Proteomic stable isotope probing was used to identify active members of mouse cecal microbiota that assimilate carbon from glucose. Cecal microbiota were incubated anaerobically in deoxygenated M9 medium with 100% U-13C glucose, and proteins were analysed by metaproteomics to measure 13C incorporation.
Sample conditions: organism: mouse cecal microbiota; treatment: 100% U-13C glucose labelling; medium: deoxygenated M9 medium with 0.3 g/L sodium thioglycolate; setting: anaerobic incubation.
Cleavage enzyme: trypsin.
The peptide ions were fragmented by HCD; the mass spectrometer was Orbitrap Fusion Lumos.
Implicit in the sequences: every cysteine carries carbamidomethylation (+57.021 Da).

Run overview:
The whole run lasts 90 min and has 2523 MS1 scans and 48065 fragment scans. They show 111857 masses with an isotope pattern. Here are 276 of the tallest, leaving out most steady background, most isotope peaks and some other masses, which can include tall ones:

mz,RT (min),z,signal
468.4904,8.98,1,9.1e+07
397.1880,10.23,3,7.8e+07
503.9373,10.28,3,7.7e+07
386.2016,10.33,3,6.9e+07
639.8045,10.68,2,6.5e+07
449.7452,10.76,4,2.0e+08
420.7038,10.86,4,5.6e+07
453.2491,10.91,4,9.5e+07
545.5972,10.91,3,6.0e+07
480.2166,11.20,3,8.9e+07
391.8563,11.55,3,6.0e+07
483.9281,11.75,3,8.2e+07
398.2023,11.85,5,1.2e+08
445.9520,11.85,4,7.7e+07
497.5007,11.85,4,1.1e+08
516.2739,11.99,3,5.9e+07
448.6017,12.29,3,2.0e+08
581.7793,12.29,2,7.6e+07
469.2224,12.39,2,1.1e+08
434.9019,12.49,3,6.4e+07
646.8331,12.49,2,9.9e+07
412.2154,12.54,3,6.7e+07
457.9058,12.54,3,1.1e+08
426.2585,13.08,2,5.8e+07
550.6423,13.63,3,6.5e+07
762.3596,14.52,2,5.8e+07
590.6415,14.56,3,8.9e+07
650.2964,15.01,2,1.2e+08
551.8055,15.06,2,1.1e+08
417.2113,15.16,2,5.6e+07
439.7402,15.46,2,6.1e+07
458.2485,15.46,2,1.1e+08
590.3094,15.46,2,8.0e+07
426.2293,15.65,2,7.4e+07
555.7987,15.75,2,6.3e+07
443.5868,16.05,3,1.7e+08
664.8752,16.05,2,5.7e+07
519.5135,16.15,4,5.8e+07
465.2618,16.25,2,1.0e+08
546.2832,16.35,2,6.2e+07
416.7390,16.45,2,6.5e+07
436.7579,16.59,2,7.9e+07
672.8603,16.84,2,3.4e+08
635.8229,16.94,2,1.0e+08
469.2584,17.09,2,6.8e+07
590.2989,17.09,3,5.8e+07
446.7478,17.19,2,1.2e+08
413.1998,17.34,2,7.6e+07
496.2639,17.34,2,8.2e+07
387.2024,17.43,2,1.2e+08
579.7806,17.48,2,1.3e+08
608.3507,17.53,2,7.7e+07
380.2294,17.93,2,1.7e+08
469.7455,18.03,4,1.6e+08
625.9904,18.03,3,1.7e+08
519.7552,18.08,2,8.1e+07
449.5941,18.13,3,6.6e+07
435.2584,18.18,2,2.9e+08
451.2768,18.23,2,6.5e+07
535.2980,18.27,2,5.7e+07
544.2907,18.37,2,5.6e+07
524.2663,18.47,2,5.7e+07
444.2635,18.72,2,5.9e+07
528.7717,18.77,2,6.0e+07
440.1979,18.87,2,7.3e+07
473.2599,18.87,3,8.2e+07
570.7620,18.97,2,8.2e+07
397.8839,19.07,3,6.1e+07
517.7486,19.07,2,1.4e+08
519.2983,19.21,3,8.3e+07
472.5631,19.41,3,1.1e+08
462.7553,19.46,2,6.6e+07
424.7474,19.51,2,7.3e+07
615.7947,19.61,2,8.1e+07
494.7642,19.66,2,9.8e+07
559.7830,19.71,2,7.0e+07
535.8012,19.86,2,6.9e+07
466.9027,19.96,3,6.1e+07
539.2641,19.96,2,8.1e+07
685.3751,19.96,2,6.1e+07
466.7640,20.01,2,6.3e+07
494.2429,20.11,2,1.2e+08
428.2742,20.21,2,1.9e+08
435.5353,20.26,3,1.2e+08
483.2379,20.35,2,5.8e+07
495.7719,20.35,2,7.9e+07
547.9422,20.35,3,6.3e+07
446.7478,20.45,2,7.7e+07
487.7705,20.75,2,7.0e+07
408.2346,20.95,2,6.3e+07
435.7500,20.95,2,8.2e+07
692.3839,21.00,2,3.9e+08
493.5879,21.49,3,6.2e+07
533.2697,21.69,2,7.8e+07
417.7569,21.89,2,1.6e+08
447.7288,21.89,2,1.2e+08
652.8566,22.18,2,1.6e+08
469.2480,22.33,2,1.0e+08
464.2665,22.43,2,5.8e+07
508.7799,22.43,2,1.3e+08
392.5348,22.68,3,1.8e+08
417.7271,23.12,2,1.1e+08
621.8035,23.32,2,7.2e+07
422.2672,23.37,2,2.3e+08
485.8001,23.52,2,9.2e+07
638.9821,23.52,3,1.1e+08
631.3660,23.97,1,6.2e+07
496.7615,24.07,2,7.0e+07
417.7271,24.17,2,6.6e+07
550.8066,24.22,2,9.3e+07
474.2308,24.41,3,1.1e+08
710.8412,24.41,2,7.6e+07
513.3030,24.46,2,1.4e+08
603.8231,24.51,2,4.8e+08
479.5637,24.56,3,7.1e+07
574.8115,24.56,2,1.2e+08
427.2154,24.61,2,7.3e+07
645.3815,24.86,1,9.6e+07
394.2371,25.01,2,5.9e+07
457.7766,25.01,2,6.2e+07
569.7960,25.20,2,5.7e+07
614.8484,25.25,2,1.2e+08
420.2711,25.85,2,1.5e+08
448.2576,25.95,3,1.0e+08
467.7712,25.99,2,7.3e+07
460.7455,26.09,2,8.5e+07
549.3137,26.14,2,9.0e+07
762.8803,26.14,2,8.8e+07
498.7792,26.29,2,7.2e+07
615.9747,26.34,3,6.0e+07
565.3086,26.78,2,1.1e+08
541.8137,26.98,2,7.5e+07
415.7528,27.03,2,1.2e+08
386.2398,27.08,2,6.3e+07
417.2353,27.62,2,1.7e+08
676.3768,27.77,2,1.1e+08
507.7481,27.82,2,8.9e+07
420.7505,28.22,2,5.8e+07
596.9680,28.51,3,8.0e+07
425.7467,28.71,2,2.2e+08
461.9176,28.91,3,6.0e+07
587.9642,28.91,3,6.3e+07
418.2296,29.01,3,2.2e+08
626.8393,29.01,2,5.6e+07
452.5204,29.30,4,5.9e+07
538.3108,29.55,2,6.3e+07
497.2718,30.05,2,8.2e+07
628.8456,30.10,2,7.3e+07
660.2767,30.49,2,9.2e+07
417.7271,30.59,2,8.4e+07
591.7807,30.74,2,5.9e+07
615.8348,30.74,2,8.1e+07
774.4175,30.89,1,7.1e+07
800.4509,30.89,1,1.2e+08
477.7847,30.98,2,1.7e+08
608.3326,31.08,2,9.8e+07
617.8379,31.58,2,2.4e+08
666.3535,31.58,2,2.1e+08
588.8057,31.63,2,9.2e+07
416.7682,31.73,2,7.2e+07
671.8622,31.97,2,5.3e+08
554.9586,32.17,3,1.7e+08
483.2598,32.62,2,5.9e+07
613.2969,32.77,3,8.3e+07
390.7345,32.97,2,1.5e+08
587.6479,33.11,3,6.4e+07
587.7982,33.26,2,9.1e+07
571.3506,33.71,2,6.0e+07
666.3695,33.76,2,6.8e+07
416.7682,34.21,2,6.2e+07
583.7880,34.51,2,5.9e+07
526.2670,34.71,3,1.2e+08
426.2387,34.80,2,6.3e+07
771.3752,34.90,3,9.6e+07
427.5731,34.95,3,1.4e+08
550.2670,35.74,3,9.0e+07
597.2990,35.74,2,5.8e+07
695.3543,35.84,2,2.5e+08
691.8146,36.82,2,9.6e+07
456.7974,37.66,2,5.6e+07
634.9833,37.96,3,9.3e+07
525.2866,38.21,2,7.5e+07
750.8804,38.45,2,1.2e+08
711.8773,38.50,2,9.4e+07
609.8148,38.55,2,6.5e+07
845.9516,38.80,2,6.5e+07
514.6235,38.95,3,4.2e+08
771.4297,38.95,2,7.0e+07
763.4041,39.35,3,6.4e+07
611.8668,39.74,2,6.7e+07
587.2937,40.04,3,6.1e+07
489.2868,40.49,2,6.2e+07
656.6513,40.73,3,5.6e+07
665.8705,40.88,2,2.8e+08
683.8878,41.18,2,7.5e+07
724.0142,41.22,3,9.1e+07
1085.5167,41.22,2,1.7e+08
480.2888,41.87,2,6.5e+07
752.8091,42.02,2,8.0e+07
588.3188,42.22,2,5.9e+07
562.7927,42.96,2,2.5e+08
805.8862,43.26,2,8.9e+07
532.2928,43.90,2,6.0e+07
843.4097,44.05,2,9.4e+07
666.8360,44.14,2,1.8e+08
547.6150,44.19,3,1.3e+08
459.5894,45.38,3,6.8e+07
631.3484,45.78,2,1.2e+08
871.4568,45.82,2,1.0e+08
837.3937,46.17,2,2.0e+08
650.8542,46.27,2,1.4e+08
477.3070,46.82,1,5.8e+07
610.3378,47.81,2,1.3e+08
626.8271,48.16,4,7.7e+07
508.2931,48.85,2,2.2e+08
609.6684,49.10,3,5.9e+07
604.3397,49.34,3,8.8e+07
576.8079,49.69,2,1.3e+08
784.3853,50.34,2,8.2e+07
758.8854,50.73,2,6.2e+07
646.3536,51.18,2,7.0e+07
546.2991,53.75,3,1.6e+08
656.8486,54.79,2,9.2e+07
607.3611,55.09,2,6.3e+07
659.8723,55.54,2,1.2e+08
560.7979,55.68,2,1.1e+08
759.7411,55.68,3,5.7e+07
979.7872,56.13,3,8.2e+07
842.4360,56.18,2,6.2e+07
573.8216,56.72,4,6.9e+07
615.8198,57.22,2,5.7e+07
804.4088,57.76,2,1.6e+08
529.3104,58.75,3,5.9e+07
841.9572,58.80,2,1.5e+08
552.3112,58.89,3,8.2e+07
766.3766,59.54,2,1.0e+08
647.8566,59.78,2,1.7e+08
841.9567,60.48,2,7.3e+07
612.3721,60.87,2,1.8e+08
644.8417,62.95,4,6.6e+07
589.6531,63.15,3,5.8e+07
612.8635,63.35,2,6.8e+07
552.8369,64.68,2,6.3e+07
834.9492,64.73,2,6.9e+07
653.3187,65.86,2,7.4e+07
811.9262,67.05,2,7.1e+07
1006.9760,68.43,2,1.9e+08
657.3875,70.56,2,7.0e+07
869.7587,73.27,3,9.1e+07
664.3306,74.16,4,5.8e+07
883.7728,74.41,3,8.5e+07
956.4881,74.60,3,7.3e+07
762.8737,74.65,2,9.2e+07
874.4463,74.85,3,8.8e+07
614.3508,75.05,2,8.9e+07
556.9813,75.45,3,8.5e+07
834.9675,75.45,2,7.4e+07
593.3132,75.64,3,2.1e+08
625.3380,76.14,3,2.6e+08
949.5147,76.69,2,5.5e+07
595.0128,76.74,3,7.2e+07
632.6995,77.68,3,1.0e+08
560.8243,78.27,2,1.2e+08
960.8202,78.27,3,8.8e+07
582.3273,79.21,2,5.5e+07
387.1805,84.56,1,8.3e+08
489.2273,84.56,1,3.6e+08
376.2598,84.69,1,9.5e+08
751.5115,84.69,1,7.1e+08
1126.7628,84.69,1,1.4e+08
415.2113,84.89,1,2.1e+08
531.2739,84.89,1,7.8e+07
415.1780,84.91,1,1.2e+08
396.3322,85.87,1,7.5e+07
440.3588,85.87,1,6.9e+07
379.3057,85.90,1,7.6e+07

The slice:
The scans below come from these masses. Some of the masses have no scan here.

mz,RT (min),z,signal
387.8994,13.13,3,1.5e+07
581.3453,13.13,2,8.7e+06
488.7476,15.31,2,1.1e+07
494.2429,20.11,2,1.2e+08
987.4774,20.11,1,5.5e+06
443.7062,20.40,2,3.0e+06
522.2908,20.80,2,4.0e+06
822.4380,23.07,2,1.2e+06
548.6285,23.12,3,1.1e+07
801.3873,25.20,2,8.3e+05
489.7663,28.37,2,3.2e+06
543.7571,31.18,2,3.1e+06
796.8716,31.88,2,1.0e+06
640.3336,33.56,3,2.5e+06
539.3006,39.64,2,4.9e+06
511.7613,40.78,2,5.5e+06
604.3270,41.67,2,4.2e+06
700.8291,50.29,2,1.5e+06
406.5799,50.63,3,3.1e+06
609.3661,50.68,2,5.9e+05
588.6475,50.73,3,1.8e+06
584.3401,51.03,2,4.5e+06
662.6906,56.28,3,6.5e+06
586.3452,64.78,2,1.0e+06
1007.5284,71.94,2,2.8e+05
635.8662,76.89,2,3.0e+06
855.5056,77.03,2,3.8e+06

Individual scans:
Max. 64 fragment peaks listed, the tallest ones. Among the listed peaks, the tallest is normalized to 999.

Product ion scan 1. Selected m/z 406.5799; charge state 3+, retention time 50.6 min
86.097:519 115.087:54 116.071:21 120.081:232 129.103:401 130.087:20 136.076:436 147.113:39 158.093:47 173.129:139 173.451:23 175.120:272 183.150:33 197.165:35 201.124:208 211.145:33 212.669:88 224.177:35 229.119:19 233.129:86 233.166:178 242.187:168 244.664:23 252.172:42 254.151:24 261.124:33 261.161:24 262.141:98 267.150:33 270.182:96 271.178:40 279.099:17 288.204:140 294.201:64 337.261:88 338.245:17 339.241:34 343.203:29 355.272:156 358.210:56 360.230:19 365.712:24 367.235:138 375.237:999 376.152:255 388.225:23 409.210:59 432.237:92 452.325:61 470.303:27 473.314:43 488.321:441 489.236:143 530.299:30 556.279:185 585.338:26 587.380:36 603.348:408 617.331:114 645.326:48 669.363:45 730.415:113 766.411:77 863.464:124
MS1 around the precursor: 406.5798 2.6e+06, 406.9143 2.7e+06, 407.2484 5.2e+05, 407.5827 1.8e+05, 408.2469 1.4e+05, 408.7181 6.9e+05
Ranking:
#1 LKLPYDISIR	firm, 98%
Explained peaks: y1 = 175.120; y2 = 288.204; y3 = 375.237; y4 = 488.321; y4++ = 244.664; y5 = 603.348; y6 = 766.411; y7 = 863.464; y7++ = 432.237; b2 = 242.187; b3 = 355.272; b4 = 452.325; b6 = 730.415; b6++ = 365.712; y1-NH3 = 158.093; y2-NH3 = 271.178; y3-NH3 = 358.210; y5-H2O = 585.338; b2-H2O = 224.177; b3-H2O = 337.261; b3-NH3 = 338.245; int. IS-CO = 173.129; int. LP-CO = 183.150; int. IS = 201.124; int. LP = 211.145; int. DI = 229.119; int. PY-CO = 233.129; int. PY = 261.124; int. YD = 279.099; int. KLP = 339.241; int. PYD = 376.152; int. LPYD = 489.236; imm. L/I = 86.097; imm. Y = 136.076

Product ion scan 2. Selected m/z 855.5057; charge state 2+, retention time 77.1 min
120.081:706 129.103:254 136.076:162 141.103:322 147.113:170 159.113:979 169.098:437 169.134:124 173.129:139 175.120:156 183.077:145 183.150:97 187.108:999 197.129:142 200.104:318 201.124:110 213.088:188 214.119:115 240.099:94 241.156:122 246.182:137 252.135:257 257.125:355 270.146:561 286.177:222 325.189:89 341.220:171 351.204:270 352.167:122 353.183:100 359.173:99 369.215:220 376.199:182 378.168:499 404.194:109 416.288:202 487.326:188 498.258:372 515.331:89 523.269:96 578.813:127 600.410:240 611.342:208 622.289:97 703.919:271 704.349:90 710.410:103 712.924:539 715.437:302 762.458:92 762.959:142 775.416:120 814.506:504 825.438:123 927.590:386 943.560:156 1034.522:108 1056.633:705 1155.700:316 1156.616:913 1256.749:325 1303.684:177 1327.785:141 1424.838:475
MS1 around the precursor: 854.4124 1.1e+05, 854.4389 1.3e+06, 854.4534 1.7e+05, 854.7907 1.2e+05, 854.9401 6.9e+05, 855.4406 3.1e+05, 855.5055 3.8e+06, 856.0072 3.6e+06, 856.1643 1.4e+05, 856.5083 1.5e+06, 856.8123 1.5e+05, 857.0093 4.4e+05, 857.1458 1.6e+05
Ranking:
#1 SVVPATVEIVDIAGLVK	firm, 99%
Explained peaks: y1 = 147.113; y2 = 246.182; y4 = 416.288; y5 = 487.326; y6 = 600.410; y7 = 715.437; y8 = 814.506; y9 = 927.590; y10 = 1056.633; y11 = 1155.700; y12 = 1256.749; y13 = 1327.785; y14 = 1424.838; y14++ = 712.924; y15++ = 762.458; b2 = 187.108; b3 = 286.177; y1-H2O = 129.103; y14-H2O++ = 703.919; b2-H2O = 169.098; a2 = 159.113; int. VP-CO = 169.134; int. TV-CO = 173.129; int. VP = 197.129; int. TV = 201.124; int. PAT-H2O = 252.135; int. PAT = 270.146; int. AGLV = 341.220; int. VPAT = 369.215; int. PATVE = 498.258; int. PATVEI = 611.342; y15++ 13C = 762.959
Likely also present: AQGFFPGNLMEIINR, 2+, precursor 853.94. Ions: y1 = 175.120; b2 = 200.104; b3 = 257.125; b4 = 404.194; y4 = 515.331; y6 = 775.416; y10 = 1156.616; y11 = 1303.684

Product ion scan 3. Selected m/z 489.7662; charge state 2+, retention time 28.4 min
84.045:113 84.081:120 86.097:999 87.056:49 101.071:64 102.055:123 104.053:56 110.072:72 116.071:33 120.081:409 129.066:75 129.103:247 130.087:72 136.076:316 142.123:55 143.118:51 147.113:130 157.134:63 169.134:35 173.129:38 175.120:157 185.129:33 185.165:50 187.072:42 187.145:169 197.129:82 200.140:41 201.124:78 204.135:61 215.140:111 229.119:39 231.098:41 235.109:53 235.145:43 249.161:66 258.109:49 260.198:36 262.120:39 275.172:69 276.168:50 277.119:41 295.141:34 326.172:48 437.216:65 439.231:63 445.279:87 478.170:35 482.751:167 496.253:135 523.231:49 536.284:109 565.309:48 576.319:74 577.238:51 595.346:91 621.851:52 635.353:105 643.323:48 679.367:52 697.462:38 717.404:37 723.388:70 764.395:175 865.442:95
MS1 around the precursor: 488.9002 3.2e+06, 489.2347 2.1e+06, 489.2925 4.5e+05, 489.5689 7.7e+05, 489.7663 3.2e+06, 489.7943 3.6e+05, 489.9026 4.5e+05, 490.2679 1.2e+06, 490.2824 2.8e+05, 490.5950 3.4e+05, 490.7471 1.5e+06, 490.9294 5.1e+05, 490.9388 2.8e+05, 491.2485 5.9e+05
Ranking:
#1 ITEVVFDR	good, 90%
#2 LTEVNAGFK	speculative, 10%
Explained peaks for the leading candidate: y1 = 175.120; y3 = 437.216; y4 = 536.284; y5 = 635.353; y6 = 764.395; y7 = 865.442; b2 = 215.140; b2-H2O = 197.129; b3-H2O = 326.172; a2 = 187.145; int. EV-CO = 201.124; int. EV = 229.119; int. TE = 231.098; imm. E-H2O = 84.045; imm. L/I = 86.097; imm. E = 102.055; imm. F = 120.081

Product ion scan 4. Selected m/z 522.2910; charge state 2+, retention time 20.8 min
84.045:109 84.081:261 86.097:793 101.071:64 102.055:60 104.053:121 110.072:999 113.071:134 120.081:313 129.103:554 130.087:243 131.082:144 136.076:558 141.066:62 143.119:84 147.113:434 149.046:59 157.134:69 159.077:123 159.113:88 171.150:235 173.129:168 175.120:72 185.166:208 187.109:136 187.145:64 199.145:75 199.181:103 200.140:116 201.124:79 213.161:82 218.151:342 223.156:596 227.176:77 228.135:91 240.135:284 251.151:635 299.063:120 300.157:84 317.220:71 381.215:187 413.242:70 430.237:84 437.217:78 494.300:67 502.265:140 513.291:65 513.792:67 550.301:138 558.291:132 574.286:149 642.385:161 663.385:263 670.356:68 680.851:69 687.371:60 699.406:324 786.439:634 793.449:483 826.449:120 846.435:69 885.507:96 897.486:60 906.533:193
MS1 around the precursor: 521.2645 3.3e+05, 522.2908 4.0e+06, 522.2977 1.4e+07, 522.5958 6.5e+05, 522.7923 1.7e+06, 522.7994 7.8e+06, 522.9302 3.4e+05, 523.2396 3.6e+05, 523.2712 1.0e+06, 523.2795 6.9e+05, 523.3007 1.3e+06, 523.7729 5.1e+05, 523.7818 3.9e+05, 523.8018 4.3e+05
Ranking:
#1 GTVSGPLDVAK	firm, 99%
Explained peaks: y1 = 147.113; y2 = 218.151; y3 = 317.220; y6 = 642.385; y7 = 699.406; y8 = 786.439; y9 = 885.507; b2 = 159.077; y1-H2O = 129.103; y1-NH3 = 130.087; y2-H2O = 200.140; y2-NH3 = 201.124; b2-H2O = 141.066; b3-H2O = 240.135; a2 = 131.082; p-H2O++ = 513.291; imm. K-NH3 = 84.081; imm. L/I = 86.097; p-H2O++ 13C = 513.792

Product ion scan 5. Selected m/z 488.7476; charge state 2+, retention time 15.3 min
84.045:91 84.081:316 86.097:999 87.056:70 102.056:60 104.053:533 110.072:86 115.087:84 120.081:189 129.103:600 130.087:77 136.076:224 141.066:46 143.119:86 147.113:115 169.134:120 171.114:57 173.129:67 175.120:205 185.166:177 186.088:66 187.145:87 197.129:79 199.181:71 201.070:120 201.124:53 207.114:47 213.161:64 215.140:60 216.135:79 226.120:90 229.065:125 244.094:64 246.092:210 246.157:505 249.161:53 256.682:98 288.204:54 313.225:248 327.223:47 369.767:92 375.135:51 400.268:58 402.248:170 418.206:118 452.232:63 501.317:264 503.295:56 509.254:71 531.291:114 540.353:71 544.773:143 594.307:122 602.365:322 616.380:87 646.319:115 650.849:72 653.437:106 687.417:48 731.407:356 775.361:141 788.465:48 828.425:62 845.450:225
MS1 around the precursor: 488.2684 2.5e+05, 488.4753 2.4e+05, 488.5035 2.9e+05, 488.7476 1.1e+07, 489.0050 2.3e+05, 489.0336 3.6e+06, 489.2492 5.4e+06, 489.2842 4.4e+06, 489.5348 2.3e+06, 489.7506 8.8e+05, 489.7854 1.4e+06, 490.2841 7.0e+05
Ranking:
#1 MNETVNIR	firm, 99%
Explained peaks: y1 = 175.120; y2 = 288.204; y3 = 402.248; y4 = 501.317; y5 = 602.365; y6 = 731.407; y7 = 845.450; b2 = 246.092; b3 = 375.135; y7-NH3 = 828.425; b2-NH3 = 229.065; imm. E-H2O = 84.045; imm. L/I = 86.097; imm. N = 87.056; imm. E = 102.056; imm. M = 104.053
Likely also present: SKKPVILVANKEDIGDAR, 4+, precursor 489.03. Ions: b2 = 216.135; y2 = 246.157; y4 = 418.206; y5 = 531.291; b5 = 540.353; y6 = 646.319; b6 = 653.437; y7 = 775.361

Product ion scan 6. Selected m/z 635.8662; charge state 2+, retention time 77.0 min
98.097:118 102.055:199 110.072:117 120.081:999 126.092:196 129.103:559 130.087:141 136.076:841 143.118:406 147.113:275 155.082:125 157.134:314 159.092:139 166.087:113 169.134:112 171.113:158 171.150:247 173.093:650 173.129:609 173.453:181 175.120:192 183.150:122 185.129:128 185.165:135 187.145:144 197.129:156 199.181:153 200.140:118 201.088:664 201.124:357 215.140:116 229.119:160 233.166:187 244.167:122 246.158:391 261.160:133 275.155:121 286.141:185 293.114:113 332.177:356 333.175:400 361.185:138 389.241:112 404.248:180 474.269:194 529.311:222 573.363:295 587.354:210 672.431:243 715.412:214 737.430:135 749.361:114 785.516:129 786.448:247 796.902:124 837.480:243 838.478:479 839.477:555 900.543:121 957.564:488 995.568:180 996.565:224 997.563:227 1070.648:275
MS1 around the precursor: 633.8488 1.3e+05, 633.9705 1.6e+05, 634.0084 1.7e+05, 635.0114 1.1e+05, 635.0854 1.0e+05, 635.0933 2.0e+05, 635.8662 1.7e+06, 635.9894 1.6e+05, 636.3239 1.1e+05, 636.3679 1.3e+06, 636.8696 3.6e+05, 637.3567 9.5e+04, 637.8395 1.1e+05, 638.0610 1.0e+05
Ranking:
#1 AELGDLVALLEK	firm, 99%
Explained peaks: y1 = 147.113; y3 = 389.241; y5 = 573.363; y6 = 672.431; y7 = 785.516; y8 = 900.543; y9 = 957.564; y10 = 1070.648; b2 = 201.088; y1-H2O = 129.103; y1-NH3 = 130.087; a2 = 173.093; int. LGD = 286.141; imm. E = 102.055

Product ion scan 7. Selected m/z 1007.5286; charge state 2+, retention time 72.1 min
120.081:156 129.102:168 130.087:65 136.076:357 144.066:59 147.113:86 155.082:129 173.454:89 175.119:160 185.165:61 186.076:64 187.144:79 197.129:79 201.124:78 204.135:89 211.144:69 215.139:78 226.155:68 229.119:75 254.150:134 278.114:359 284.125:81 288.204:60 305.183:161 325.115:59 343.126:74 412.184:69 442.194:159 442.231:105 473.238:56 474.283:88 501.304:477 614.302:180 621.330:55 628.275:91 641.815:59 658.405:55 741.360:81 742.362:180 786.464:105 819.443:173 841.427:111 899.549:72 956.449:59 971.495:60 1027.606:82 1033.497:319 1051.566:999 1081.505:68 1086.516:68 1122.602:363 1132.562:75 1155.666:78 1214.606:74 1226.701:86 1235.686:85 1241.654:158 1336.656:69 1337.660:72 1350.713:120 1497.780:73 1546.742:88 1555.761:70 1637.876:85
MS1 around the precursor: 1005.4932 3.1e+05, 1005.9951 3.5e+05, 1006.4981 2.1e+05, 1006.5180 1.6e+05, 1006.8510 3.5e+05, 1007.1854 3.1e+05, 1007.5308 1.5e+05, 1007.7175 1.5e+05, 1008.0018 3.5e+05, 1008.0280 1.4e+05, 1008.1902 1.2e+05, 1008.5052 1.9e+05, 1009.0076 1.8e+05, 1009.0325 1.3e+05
Ranking:
#1 YNVPADQAQQIQALWLR	firm, 99%
Explained peaks: y1 = 175.119; y2 = 288.204; y3 = 474.283; y5 = 658.405; y6 = 786.464; y7 = 899.549; y8 = 1027.606; y9 = 1155.666; y10 = 1226.701; y14 = 1637.876; y14++ = 819.443; b2 = 278.114; int. PAD = 284.125; int. PADQ = 412.184; imm. Y = 136.076

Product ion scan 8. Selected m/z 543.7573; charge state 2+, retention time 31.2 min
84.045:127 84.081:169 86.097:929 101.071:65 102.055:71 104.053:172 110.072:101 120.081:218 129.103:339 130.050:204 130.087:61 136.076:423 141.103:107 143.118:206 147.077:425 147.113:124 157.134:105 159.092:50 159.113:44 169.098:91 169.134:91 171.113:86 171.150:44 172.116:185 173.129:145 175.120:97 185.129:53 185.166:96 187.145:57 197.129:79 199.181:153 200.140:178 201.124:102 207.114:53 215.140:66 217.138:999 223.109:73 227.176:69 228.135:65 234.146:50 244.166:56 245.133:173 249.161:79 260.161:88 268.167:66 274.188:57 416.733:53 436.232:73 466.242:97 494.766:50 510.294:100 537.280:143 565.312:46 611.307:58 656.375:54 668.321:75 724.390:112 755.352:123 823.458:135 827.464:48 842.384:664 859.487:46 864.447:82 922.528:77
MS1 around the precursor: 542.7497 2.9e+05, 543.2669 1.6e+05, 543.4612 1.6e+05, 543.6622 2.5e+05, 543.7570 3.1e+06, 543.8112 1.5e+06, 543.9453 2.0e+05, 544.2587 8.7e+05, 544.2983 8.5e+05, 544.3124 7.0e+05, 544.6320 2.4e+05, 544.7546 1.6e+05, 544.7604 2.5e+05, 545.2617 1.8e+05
Ranking:
#1 MISSMTGFGR	firm, 99%
Explained peaks: y1 = 175.120; y4 = 436.232; y5 = 537.280; y6 = 668.321; y7 = 755.352; y8 = 842.384; b2 = 245.133; a2 = 217.138; imm. L/I = 86.097; imm. M = 104.053; imm. F = 120.081

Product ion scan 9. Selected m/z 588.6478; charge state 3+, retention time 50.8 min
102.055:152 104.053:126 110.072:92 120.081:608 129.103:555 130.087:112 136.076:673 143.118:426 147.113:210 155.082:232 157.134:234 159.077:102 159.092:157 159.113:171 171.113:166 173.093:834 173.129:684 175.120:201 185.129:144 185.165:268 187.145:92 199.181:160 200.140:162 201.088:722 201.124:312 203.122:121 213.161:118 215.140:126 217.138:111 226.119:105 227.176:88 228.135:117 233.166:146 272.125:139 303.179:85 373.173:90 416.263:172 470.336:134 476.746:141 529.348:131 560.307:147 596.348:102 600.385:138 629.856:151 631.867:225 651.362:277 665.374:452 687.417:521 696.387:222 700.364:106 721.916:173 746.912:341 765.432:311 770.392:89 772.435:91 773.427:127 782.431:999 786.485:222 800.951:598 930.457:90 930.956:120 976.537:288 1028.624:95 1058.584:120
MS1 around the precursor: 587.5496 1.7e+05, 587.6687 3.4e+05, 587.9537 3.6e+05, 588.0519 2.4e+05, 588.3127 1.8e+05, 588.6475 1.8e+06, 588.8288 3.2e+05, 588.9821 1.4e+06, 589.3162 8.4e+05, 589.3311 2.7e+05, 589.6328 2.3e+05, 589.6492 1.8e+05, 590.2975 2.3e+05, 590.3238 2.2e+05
Ranking:
#1 AEATEAYNKVSALLQR	firm, 99%
Explained peaks: y1 = 175.120; y2 = 303.179; y3 = 416.263; y4 = 529.348; y5 = 600.385; y6 = 687.417; y7 = 786.485; y9 = 1028.624; y10++ = 596.348; y11++ = 631.867; y12++ = 696.387; y13++ = 746.912; y14++ = 782.431; b2 = 201.088; b3 = 272.125; b4 = 373.173; y14-H2O++ = 773.427; a2 = 173.093; imm. E = 102.055; imm. Y = 136.076

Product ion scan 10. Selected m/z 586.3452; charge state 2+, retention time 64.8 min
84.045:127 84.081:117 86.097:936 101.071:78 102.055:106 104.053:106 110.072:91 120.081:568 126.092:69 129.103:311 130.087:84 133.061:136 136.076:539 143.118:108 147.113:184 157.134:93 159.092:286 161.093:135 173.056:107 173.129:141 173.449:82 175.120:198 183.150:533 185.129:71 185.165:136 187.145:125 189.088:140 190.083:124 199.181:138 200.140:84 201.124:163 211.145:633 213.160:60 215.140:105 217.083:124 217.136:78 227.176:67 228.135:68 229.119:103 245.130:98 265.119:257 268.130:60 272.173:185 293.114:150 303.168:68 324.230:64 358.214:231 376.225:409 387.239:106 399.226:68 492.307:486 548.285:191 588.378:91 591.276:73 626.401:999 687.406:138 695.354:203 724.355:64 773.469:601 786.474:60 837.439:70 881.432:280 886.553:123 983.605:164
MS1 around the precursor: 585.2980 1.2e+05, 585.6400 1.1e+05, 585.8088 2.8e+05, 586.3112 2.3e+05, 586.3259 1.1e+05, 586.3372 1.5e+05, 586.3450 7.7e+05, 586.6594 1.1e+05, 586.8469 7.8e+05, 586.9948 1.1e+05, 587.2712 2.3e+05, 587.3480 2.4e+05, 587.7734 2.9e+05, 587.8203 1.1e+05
Ranking:
#1 TSPLFPLLQR	firm, 99%
Explained peaks: y1 = 175.120; y5 = 626.401; y6 = 773.469; y6++ = 387.239; y7 = 886.553; y8 = 983.605; y8++ = 492.307; b2 = 189.088; b4 = 399.226; b3-H2O = 268.130; a2 = 161.093; int. PLL = 324.230; int. PLF = 358.214; imm. Q-NH3 = 84.045; imm. L/I = 86.097; imm. Q = 101.071; imm. F = 120.081

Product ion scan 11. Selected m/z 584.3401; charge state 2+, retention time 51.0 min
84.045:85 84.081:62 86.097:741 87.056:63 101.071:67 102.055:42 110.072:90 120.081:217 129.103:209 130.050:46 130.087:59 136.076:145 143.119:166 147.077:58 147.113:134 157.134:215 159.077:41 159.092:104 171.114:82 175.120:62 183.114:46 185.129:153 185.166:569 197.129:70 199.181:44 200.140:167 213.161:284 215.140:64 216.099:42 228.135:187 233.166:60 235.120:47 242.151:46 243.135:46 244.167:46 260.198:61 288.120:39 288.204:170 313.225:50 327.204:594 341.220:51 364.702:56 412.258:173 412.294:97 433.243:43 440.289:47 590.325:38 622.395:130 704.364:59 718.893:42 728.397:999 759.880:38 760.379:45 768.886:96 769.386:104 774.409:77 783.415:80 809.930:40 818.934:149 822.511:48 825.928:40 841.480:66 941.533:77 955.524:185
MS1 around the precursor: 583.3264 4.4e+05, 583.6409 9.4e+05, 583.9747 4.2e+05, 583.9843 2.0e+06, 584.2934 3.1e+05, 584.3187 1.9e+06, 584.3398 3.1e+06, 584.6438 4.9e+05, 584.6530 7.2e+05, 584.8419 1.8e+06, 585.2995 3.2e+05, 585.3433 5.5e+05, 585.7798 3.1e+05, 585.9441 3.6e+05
Ranking:
#1 VLNIPVEDLR	fair, 75%
Explained peaks: y1 = 175.120; y2 = 288.204; y6 = 728.397; y6++ = 364.702; y7 = 841.480; y8 = 955.524; b2 = 213.161; b3 = 327.204; b4 = 440.289; a2 = 185.166; a4 = 412.294; int. PV = 197.129; int. LN-CO = 200.140; int. LN = 228.135; int. LNI = 341.220; imm. E-H2O = 84.045; imm. L/I = 86.097; imm. N = 87.056; imm. E = 102.055

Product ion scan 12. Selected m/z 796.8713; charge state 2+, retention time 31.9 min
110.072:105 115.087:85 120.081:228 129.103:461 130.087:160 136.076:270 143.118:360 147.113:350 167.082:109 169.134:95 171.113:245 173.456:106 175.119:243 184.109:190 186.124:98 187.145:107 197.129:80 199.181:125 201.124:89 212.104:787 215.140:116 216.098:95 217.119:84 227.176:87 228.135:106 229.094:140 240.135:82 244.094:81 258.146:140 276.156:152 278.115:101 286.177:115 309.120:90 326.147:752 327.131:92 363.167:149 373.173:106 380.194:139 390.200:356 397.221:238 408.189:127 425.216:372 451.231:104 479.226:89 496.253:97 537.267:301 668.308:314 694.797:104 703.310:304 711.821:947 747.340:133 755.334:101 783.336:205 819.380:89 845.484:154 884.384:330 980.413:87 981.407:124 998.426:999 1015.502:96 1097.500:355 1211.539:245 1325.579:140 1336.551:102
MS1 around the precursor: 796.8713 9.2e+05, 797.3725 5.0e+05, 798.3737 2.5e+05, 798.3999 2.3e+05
Ranking:
#1 VAPNNVNTDMFNEK	firm, 99%
Explained peaks: y1 = 147.113; y2 = 276.156; y3 = 390.200; y4 = 537.267; y5 = 668.308; y6 = 783.336; y7 = 884.384; y8 = 998.426; y9 = 1097.500; y10 = 1211.539; y11 = 1325.579; y12++ = 711.821; y13++ = 747.340; b2 = 171.113; b5 = 496.253; y1-H2O = 129.103; y1-NH3 = 130.087; y2-H2O = 258.146; y3-NH3 = 373.173; y8-H2O = 980.413; y8-NH3 = 981.407; y12-NH3++ = 703.310; b5-NH3 = 479.226; a2 = 143.118; int. PN-CO = 184.109; int. PN = 212.104; int. NT = 216.098; int. NN = 229.094; int. NE = 244.094; int. PNN = 326.147; int. PNNV = 425.216; imm. F = 120.081

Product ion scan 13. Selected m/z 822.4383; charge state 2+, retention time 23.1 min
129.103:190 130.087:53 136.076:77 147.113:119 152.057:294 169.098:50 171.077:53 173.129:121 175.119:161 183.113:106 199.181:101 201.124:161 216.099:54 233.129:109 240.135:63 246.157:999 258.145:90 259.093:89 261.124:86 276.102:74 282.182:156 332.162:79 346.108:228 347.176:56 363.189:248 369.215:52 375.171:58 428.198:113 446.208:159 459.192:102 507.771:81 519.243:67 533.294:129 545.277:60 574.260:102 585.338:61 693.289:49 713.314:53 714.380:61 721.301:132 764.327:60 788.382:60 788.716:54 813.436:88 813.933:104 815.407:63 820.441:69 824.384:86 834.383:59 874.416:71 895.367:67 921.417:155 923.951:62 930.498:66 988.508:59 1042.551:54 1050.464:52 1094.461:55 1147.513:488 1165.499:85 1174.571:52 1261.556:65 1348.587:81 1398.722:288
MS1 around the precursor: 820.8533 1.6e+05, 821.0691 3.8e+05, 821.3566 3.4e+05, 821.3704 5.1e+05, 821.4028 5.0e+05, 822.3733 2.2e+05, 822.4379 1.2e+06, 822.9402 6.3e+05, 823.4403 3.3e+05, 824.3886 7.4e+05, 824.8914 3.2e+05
Ranking:
#1 IISRDESLQQIDAR	good, 90%
Explained peaks: y1 = 175.119; y2 = 246.157; y8 = 930.498; y10 = 1174.571; b5 = 585.338; b6 = 714.380; b9 = 1042.551; b12 = 1398.722; a2 = 199.181; p-H2O++ = 813.436; p-NH3++ = 813.933

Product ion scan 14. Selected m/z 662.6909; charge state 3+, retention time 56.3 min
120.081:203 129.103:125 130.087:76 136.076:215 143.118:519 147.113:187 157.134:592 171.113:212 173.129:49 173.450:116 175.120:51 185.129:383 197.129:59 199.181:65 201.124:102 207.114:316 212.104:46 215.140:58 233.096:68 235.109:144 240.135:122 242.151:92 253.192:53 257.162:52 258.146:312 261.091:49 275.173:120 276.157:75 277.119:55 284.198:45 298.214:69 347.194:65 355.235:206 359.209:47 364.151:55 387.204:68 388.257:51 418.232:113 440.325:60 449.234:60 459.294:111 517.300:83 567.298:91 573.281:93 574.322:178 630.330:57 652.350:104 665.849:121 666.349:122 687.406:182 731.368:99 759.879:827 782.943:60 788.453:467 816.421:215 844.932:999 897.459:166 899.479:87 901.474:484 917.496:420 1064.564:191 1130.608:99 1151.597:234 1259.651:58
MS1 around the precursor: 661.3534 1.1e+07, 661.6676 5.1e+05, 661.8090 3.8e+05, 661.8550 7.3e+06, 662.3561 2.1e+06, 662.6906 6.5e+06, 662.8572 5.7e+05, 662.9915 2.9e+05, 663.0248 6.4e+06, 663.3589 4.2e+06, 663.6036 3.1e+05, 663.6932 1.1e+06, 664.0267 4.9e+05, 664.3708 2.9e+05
Ranking: not identified

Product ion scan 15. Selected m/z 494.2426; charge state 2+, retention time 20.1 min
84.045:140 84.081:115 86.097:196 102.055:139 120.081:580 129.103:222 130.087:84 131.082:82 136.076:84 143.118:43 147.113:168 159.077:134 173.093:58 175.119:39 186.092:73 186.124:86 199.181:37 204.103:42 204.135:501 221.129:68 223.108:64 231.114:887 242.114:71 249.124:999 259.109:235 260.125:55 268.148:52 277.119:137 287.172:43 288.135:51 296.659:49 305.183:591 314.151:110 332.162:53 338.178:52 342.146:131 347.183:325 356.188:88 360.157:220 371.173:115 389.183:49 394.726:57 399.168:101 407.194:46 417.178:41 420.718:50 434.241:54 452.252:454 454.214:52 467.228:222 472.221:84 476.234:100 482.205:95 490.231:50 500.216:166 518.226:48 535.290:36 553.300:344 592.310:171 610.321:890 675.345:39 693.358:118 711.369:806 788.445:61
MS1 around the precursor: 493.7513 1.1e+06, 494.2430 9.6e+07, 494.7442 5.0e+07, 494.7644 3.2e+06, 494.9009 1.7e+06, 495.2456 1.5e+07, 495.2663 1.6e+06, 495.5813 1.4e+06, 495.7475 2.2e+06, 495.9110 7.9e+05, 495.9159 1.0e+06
Ranking:
#1 EFTGTFTGK	firm, 99%
Explained peaks: y1 = 147.113; y2 = 204.135; y3 = 305.183; y4 = 452.252; y5 = 553.300; y6 = 610.321; y7 = 711.369; y7++ = 356.188; b2 = 277.119; y1-H2O = 129.103; y1-NH3 = 130.087; y2-H2O = 186.124; y3-H2O = 287.172; y4-H2O = 434.241; y5-H2O = 535.290; y5-H2O++ = 268.148; y6-H2O = 592.310; y6-H2O++ = 296.659; y7-H2O = 693.358; y7-H2O++ = 347.183; y8-H2O++ = 420.718; b2-H2O = 259.109; b3-H2O = 360.157; b4-H2O = 417.178; b5-H2O = 518.226; a1 = 102.055; a2 = 249.124; int. TG-CO = 131.082; int. TG = 159.077; int. TGT-H2O = 242.114; int. TGT = 260.125; int. FTGT = 407.194; imm. E-H2O = 84.045; imm. K-NH3 = 84.081; imm. F = 120.081

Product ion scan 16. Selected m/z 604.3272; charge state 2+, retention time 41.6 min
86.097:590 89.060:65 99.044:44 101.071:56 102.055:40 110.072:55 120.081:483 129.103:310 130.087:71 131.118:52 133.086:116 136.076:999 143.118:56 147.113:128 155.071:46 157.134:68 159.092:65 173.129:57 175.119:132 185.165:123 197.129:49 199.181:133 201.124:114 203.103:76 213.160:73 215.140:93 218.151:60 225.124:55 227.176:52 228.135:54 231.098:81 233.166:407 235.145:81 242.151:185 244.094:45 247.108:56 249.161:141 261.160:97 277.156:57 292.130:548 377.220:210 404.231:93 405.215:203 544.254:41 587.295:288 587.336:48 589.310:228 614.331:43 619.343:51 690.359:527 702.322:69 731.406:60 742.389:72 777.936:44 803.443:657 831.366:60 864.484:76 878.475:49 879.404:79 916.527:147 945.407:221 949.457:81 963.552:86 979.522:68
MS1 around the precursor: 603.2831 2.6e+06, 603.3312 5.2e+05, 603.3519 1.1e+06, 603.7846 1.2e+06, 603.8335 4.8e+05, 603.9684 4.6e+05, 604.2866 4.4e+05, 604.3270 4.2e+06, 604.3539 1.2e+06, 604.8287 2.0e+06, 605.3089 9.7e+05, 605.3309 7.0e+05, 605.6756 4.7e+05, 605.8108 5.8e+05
Ranking:
#1 AGYIITGQWAK	fair, 75%
#2 AGYILTGQWAK	speculative, 25%
Explained peaks for the leading candidate: y1 = 147.113; y2 = 218.151; y3 = 404.231; y5 = 589.310; y6 = 690.359; y7 = 803.443; y8 = 916.527; b3 = 292.130; b4 = 405.215; b6 = 619.343; y1-H2O = 129.103; y1-NH3 = 130.087; y2-NH3 = 201.124; a2 = 101.071; a4 = 377.220; int. IT-H2O = 197.129; int. II-CO = 199.181; int. IT = 215.140; int. II = 227.176; int. YI-CO = 249.161; int. YI = 277.156; imm. L/I = 86.097; imm. Y = 136.076; imm. W = 159.092

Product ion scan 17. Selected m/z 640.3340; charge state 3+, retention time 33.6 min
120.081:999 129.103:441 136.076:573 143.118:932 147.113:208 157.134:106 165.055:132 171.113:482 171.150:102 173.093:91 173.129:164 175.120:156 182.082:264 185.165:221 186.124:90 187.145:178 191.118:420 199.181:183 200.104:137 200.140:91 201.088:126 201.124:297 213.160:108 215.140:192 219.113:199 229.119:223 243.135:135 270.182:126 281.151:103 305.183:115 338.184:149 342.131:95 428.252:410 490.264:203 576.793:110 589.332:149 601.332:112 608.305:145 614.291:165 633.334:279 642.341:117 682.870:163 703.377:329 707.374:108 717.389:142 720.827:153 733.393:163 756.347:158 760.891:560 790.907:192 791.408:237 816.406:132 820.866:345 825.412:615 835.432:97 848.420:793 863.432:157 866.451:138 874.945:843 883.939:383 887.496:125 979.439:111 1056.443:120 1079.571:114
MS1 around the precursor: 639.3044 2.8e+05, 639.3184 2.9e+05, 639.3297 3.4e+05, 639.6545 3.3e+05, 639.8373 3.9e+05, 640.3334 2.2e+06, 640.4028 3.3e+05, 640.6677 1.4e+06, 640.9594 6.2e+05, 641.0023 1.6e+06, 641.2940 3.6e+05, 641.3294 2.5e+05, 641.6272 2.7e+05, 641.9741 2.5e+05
Ranking:
#1 AVVEDGFADKAVQVGQTGK	firm, 99%
Explained peaks: y1 = 147.113; y3 = 305.183; y5 = 490.264; y6 = 589.332; y7 = 717.389; y9 = 887.496; y12++ = 601.332; y14++ = 703.377; y15++ = 760.891; y16++ = 825.412; y17++ = 874.945; b2 = 171.113; b3 = 270.182; y1-H2O = 129.103; y2-H2O = 186.124; y16-H2O++ = 816.406; a2 = 143.118; imm. F = 120.081

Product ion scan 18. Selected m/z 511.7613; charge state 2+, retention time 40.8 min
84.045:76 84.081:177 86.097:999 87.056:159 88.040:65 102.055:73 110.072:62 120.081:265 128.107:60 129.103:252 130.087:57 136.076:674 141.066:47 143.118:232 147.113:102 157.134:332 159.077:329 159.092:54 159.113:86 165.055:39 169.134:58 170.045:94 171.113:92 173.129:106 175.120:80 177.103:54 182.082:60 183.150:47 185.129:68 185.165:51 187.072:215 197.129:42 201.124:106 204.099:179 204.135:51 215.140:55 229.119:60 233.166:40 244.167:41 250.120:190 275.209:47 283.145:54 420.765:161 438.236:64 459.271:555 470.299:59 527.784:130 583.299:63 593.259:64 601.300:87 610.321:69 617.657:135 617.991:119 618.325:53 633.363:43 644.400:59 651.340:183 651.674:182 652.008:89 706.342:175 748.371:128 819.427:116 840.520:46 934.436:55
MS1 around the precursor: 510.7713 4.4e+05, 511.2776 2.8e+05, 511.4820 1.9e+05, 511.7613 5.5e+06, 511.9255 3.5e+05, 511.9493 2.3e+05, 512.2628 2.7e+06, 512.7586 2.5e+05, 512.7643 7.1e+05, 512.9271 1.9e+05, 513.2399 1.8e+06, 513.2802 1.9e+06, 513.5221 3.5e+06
Ranking:
#1 DAYKDLLNA	good, 95%
Explained peaks: y2 = 204.099; b2 = 187.072; b5 = 593.259; b6 = 706.342; b7 = 819.427; a1 = 88.040; a2 = 159.077; int. KDLL = 470.299; imm. K-NH3 = 84.081; imm. L/I = 86.097; imm. N = 87.056; imm. Y = 136.076

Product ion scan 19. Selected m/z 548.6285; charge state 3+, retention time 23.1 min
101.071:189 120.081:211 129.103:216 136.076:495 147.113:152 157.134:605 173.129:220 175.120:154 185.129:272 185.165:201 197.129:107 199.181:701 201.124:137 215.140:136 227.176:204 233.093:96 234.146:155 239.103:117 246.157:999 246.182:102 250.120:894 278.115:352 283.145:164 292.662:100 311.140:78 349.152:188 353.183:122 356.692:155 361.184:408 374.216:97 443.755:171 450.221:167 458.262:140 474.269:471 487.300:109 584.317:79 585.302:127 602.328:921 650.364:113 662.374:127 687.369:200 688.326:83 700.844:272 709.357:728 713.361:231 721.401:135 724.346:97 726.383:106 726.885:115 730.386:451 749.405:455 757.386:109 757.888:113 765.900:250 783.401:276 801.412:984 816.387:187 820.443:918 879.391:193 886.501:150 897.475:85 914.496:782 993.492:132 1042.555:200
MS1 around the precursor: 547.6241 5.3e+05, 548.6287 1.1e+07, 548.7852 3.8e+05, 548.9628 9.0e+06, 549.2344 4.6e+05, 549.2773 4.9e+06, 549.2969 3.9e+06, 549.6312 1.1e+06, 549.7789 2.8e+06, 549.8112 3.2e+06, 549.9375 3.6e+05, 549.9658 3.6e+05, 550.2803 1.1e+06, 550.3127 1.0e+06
Same neutral mass as scan 13, in a different charge state and at about the same time. The peaks in common include that scan's b9, y1 and y2.
Ranking:
#1 IISRDESLQQIDAR	firm, 99%
Explained peaks: y1 = 175.120; y2 = 246.157; y3 = 361.184; y4 = 474.269; y5 = 602.328; y6 = 730.386; y12++ = 709.357; y13++ = 765.900; b2 = 227.176; b7 = 801.412; b8 = 914.496; b9 = 1042.555; y5-H2O = 584.317; y5-NH3 = 585.302; y5-H2O++ = 292.662; y6-NH3 = 713.361; y6-H2O++ = 356.692; y12-NH3++ = 700.844; y13-NH3++ = 757.386; b7-H2O = 783.401; b8-NH3 = 897.475; b13-H2O++ = 726.383; a2 = 199.181; a8 = 886.501; int. IS-CO = 173.129; int. IS = 201.124; imm. Q = 101.071; b13-H2O++ 13C = 726.885; y13-NH3++ 13C = 757.888
Likely also present: NYASLVTDSK, 2+, precursor 549.28. Ions: y1 = 147.113; y2 = 234.146; b2 = 278.115; b3 = 349.152; y4 = 450.221; y6 = 662.374; y7 = 749.405; y8 = 820.443

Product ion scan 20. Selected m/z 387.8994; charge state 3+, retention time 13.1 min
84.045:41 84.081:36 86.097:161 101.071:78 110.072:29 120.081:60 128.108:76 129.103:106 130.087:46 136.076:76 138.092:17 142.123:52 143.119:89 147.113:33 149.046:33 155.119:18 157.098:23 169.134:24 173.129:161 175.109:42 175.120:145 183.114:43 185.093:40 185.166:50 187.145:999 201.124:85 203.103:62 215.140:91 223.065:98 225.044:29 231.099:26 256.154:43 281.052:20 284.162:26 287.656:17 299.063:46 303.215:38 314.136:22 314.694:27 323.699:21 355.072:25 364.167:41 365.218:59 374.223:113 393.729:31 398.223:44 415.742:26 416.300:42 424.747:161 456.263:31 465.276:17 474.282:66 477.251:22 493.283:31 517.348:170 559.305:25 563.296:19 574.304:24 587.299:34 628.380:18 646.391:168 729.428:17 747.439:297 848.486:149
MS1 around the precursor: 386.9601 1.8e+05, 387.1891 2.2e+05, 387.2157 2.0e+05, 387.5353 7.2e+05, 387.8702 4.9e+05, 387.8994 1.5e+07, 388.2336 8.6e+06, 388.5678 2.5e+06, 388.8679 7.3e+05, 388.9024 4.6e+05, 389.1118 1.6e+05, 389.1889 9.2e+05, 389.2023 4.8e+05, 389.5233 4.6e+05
Ranking:
#1 TIVTTETIKR	firm, 99%
Explained peaks: y1 = 175.120; y2 = 303.215; y3 = 416.300; y4 = 517.348; y5 = 646.391; y5++ = 323.699; y6 = 747.439; y6++ = 374.223; y7 = 848.486; y7++ = 424.747; y8++ = 474.282; b2 = 215.140; y5-H2O = 628.380; y5-H2O++ = 314.694; y6-H2O = 729.428; y6-H2O++ = 365.218; y7-H2O++ = 415.742; y8-H2O++ = 465.276; a2 = 187.145; int. VT-CO = 173.129; int. TT-CO = 175.109; int. VT-H2O = 183.114; int. TT-H2O = 185.093; int. VT = 201.124; int. TT = 203.103; int. TE = 231.099; imm. E-H2O = 84.045; imm. K-NH3 = 84.081; imm. L/I = 86.097
Likely also present: IREGMPIGCK, 3+, precursor 387.54. Ions: y1 = 147.113; y3 = 364.167; y4 = 477.251; y5 = 574.304; b5 = 587.299

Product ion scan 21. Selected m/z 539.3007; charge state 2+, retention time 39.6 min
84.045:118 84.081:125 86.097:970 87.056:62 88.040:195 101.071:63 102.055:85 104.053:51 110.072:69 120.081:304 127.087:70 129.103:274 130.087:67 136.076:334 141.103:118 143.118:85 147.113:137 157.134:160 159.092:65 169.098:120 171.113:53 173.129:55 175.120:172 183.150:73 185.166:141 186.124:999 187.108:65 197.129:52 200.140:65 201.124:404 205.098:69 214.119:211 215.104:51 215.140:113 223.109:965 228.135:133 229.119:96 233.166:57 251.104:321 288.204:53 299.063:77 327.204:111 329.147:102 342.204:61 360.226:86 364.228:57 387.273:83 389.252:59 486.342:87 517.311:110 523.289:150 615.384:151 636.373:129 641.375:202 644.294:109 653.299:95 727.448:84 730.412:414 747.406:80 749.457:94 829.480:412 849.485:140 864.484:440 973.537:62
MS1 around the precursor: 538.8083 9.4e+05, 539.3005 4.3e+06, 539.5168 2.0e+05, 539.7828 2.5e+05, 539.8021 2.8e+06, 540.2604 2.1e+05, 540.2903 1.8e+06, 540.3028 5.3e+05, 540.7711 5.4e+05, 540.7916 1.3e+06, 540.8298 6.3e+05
Ranking:
#1 NVDLLYNVK	firm, 99%
Explained peaks: y1 = 147.113; y3 = 360.226; y4 = 523.289; y5 = 636.373; y6 = 749.457; y7 = 864.484; b2 = 214.119; b3 = 329.147; y1-H2O = 129.103; y1-NH3 = 130.087; a1 = 87.056; a2 = 186.124; int. DLL = 342.204; imm. K-NH3 = 84.081; imm. L/I = 86.097; imm. D = 88.040; imm. Y = 136.076

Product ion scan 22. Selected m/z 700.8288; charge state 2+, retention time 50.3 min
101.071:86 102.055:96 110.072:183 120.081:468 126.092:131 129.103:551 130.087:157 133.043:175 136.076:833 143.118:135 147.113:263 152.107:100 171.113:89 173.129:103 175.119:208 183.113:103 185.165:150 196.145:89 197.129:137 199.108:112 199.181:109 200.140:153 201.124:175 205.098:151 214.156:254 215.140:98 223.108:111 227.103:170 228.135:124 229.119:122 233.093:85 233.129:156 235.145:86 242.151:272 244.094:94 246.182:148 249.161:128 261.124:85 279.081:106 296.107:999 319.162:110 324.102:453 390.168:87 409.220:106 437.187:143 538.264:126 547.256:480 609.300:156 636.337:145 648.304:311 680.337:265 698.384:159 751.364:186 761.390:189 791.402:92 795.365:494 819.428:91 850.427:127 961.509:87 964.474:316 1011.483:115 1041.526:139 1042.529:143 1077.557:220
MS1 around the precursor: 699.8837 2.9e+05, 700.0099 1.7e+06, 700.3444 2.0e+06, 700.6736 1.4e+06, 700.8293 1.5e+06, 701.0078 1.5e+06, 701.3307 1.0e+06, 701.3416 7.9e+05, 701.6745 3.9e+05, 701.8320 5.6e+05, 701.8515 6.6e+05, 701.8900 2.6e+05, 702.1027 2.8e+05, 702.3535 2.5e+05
Ranking:
#1 CYINVDFQDVK	firm, 99%
Explained peaks: y1 = 147.113; y2 = 246.182; y5 = 636.337; y6 = 751.364; y7 = 850.427; y8 = 964.474; y9 = 1077.557; b2 = 324.102; b3 = 437.187; y1-H2O = 129.103; y1-NH3 = 130.087; a1 = 133.043; a2 = 296.107; imm. Q = 101.071; imm. F = 120.081; imm. Y = 136.076
Likely also present: LDNKNLPYESYITPMGDK, 3+, precursor 700.01. Ions: b2 = 229.119; y3 = 319.162; y5 = 547.256; y6 = 648.304; b6 = 698.384; y7 = 761.390; y9 = 1011.483

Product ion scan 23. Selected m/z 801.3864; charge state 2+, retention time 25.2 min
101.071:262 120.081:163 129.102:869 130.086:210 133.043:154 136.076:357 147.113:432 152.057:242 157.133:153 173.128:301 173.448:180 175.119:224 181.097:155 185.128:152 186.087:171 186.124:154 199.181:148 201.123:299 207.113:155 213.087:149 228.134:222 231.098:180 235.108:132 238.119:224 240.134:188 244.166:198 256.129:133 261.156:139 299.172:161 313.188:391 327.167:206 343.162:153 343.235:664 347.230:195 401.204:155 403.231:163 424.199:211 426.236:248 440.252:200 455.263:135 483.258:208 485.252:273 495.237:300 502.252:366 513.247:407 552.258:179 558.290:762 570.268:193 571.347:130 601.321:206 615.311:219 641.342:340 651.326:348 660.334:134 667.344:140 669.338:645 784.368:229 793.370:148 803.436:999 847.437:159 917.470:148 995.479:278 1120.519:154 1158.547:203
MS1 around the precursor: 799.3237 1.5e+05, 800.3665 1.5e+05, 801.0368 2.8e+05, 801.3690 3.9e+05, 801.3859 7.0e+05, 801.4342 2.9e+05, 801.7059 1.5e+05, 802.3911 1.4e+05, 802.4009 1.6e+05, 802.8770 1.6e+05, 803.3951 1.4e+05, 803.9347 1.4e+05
Ranking:
#1 LAQMYAQETYAANK	firm, 99%
Explained peaks: y1 = 147.113; y2 = 261.156; y4 = 403.231; y6 = 667.344; y9 = 995.479; y10 = 1158.547; b2 = 185.128; b3 = 313.188; y1-H2O = 129.102; y1-NH3 = 130.086; a2 = 157.133; imm. Q = 101.071; imm. Y = 136.076

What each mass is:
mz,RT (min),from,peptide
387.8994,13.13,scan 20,TIVTTETIKR
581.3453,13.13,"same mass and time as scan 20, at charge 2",TIVTTETIKR
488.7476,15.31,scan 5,MNETVNIR
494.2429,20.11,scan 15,EFTGTFTGK
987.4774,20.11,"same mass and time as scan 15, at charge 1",EFTGTFTGK
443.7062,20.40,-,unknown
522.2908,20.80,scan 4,GTVSGPLDVAK
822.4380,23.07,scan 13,IISRDESLQQIDAR
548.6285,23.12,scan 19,IISRDESLQQIDAR
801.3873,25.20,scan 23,LAQMYAQETYAANK
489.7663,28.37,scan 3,ITEVVFDR
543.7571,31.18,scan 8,MISSMTGFGR
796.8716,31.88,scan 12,VAPNNVNTDMFNEK
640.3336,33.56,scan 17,AVVEDGFADKAVQVGQTGK
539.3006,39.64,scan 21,NVDLLYNVK
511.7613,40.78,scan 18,DAYKDLLNA
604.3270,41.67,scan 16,AGYIITGQWAK (I or L uncertain)
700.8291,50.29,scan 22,CYINVDFQDVK
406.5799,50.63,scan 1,LKLPYDISIR
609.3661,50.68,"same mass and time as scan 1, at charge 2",LKLPYDISIR
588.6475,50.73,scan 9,AEATEAYNKVSALLQR
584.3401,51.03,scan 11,VLNIPVEDLR (uncertain)
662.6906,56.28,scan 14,unknown
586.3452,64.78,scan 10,TSPLFPLLQR
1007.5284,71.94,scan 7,YNVPADQAQQIQALWLR
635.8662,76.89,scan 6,AELGDLVALLEK
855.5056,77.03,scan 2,SVVPATVEIVDIAGLVK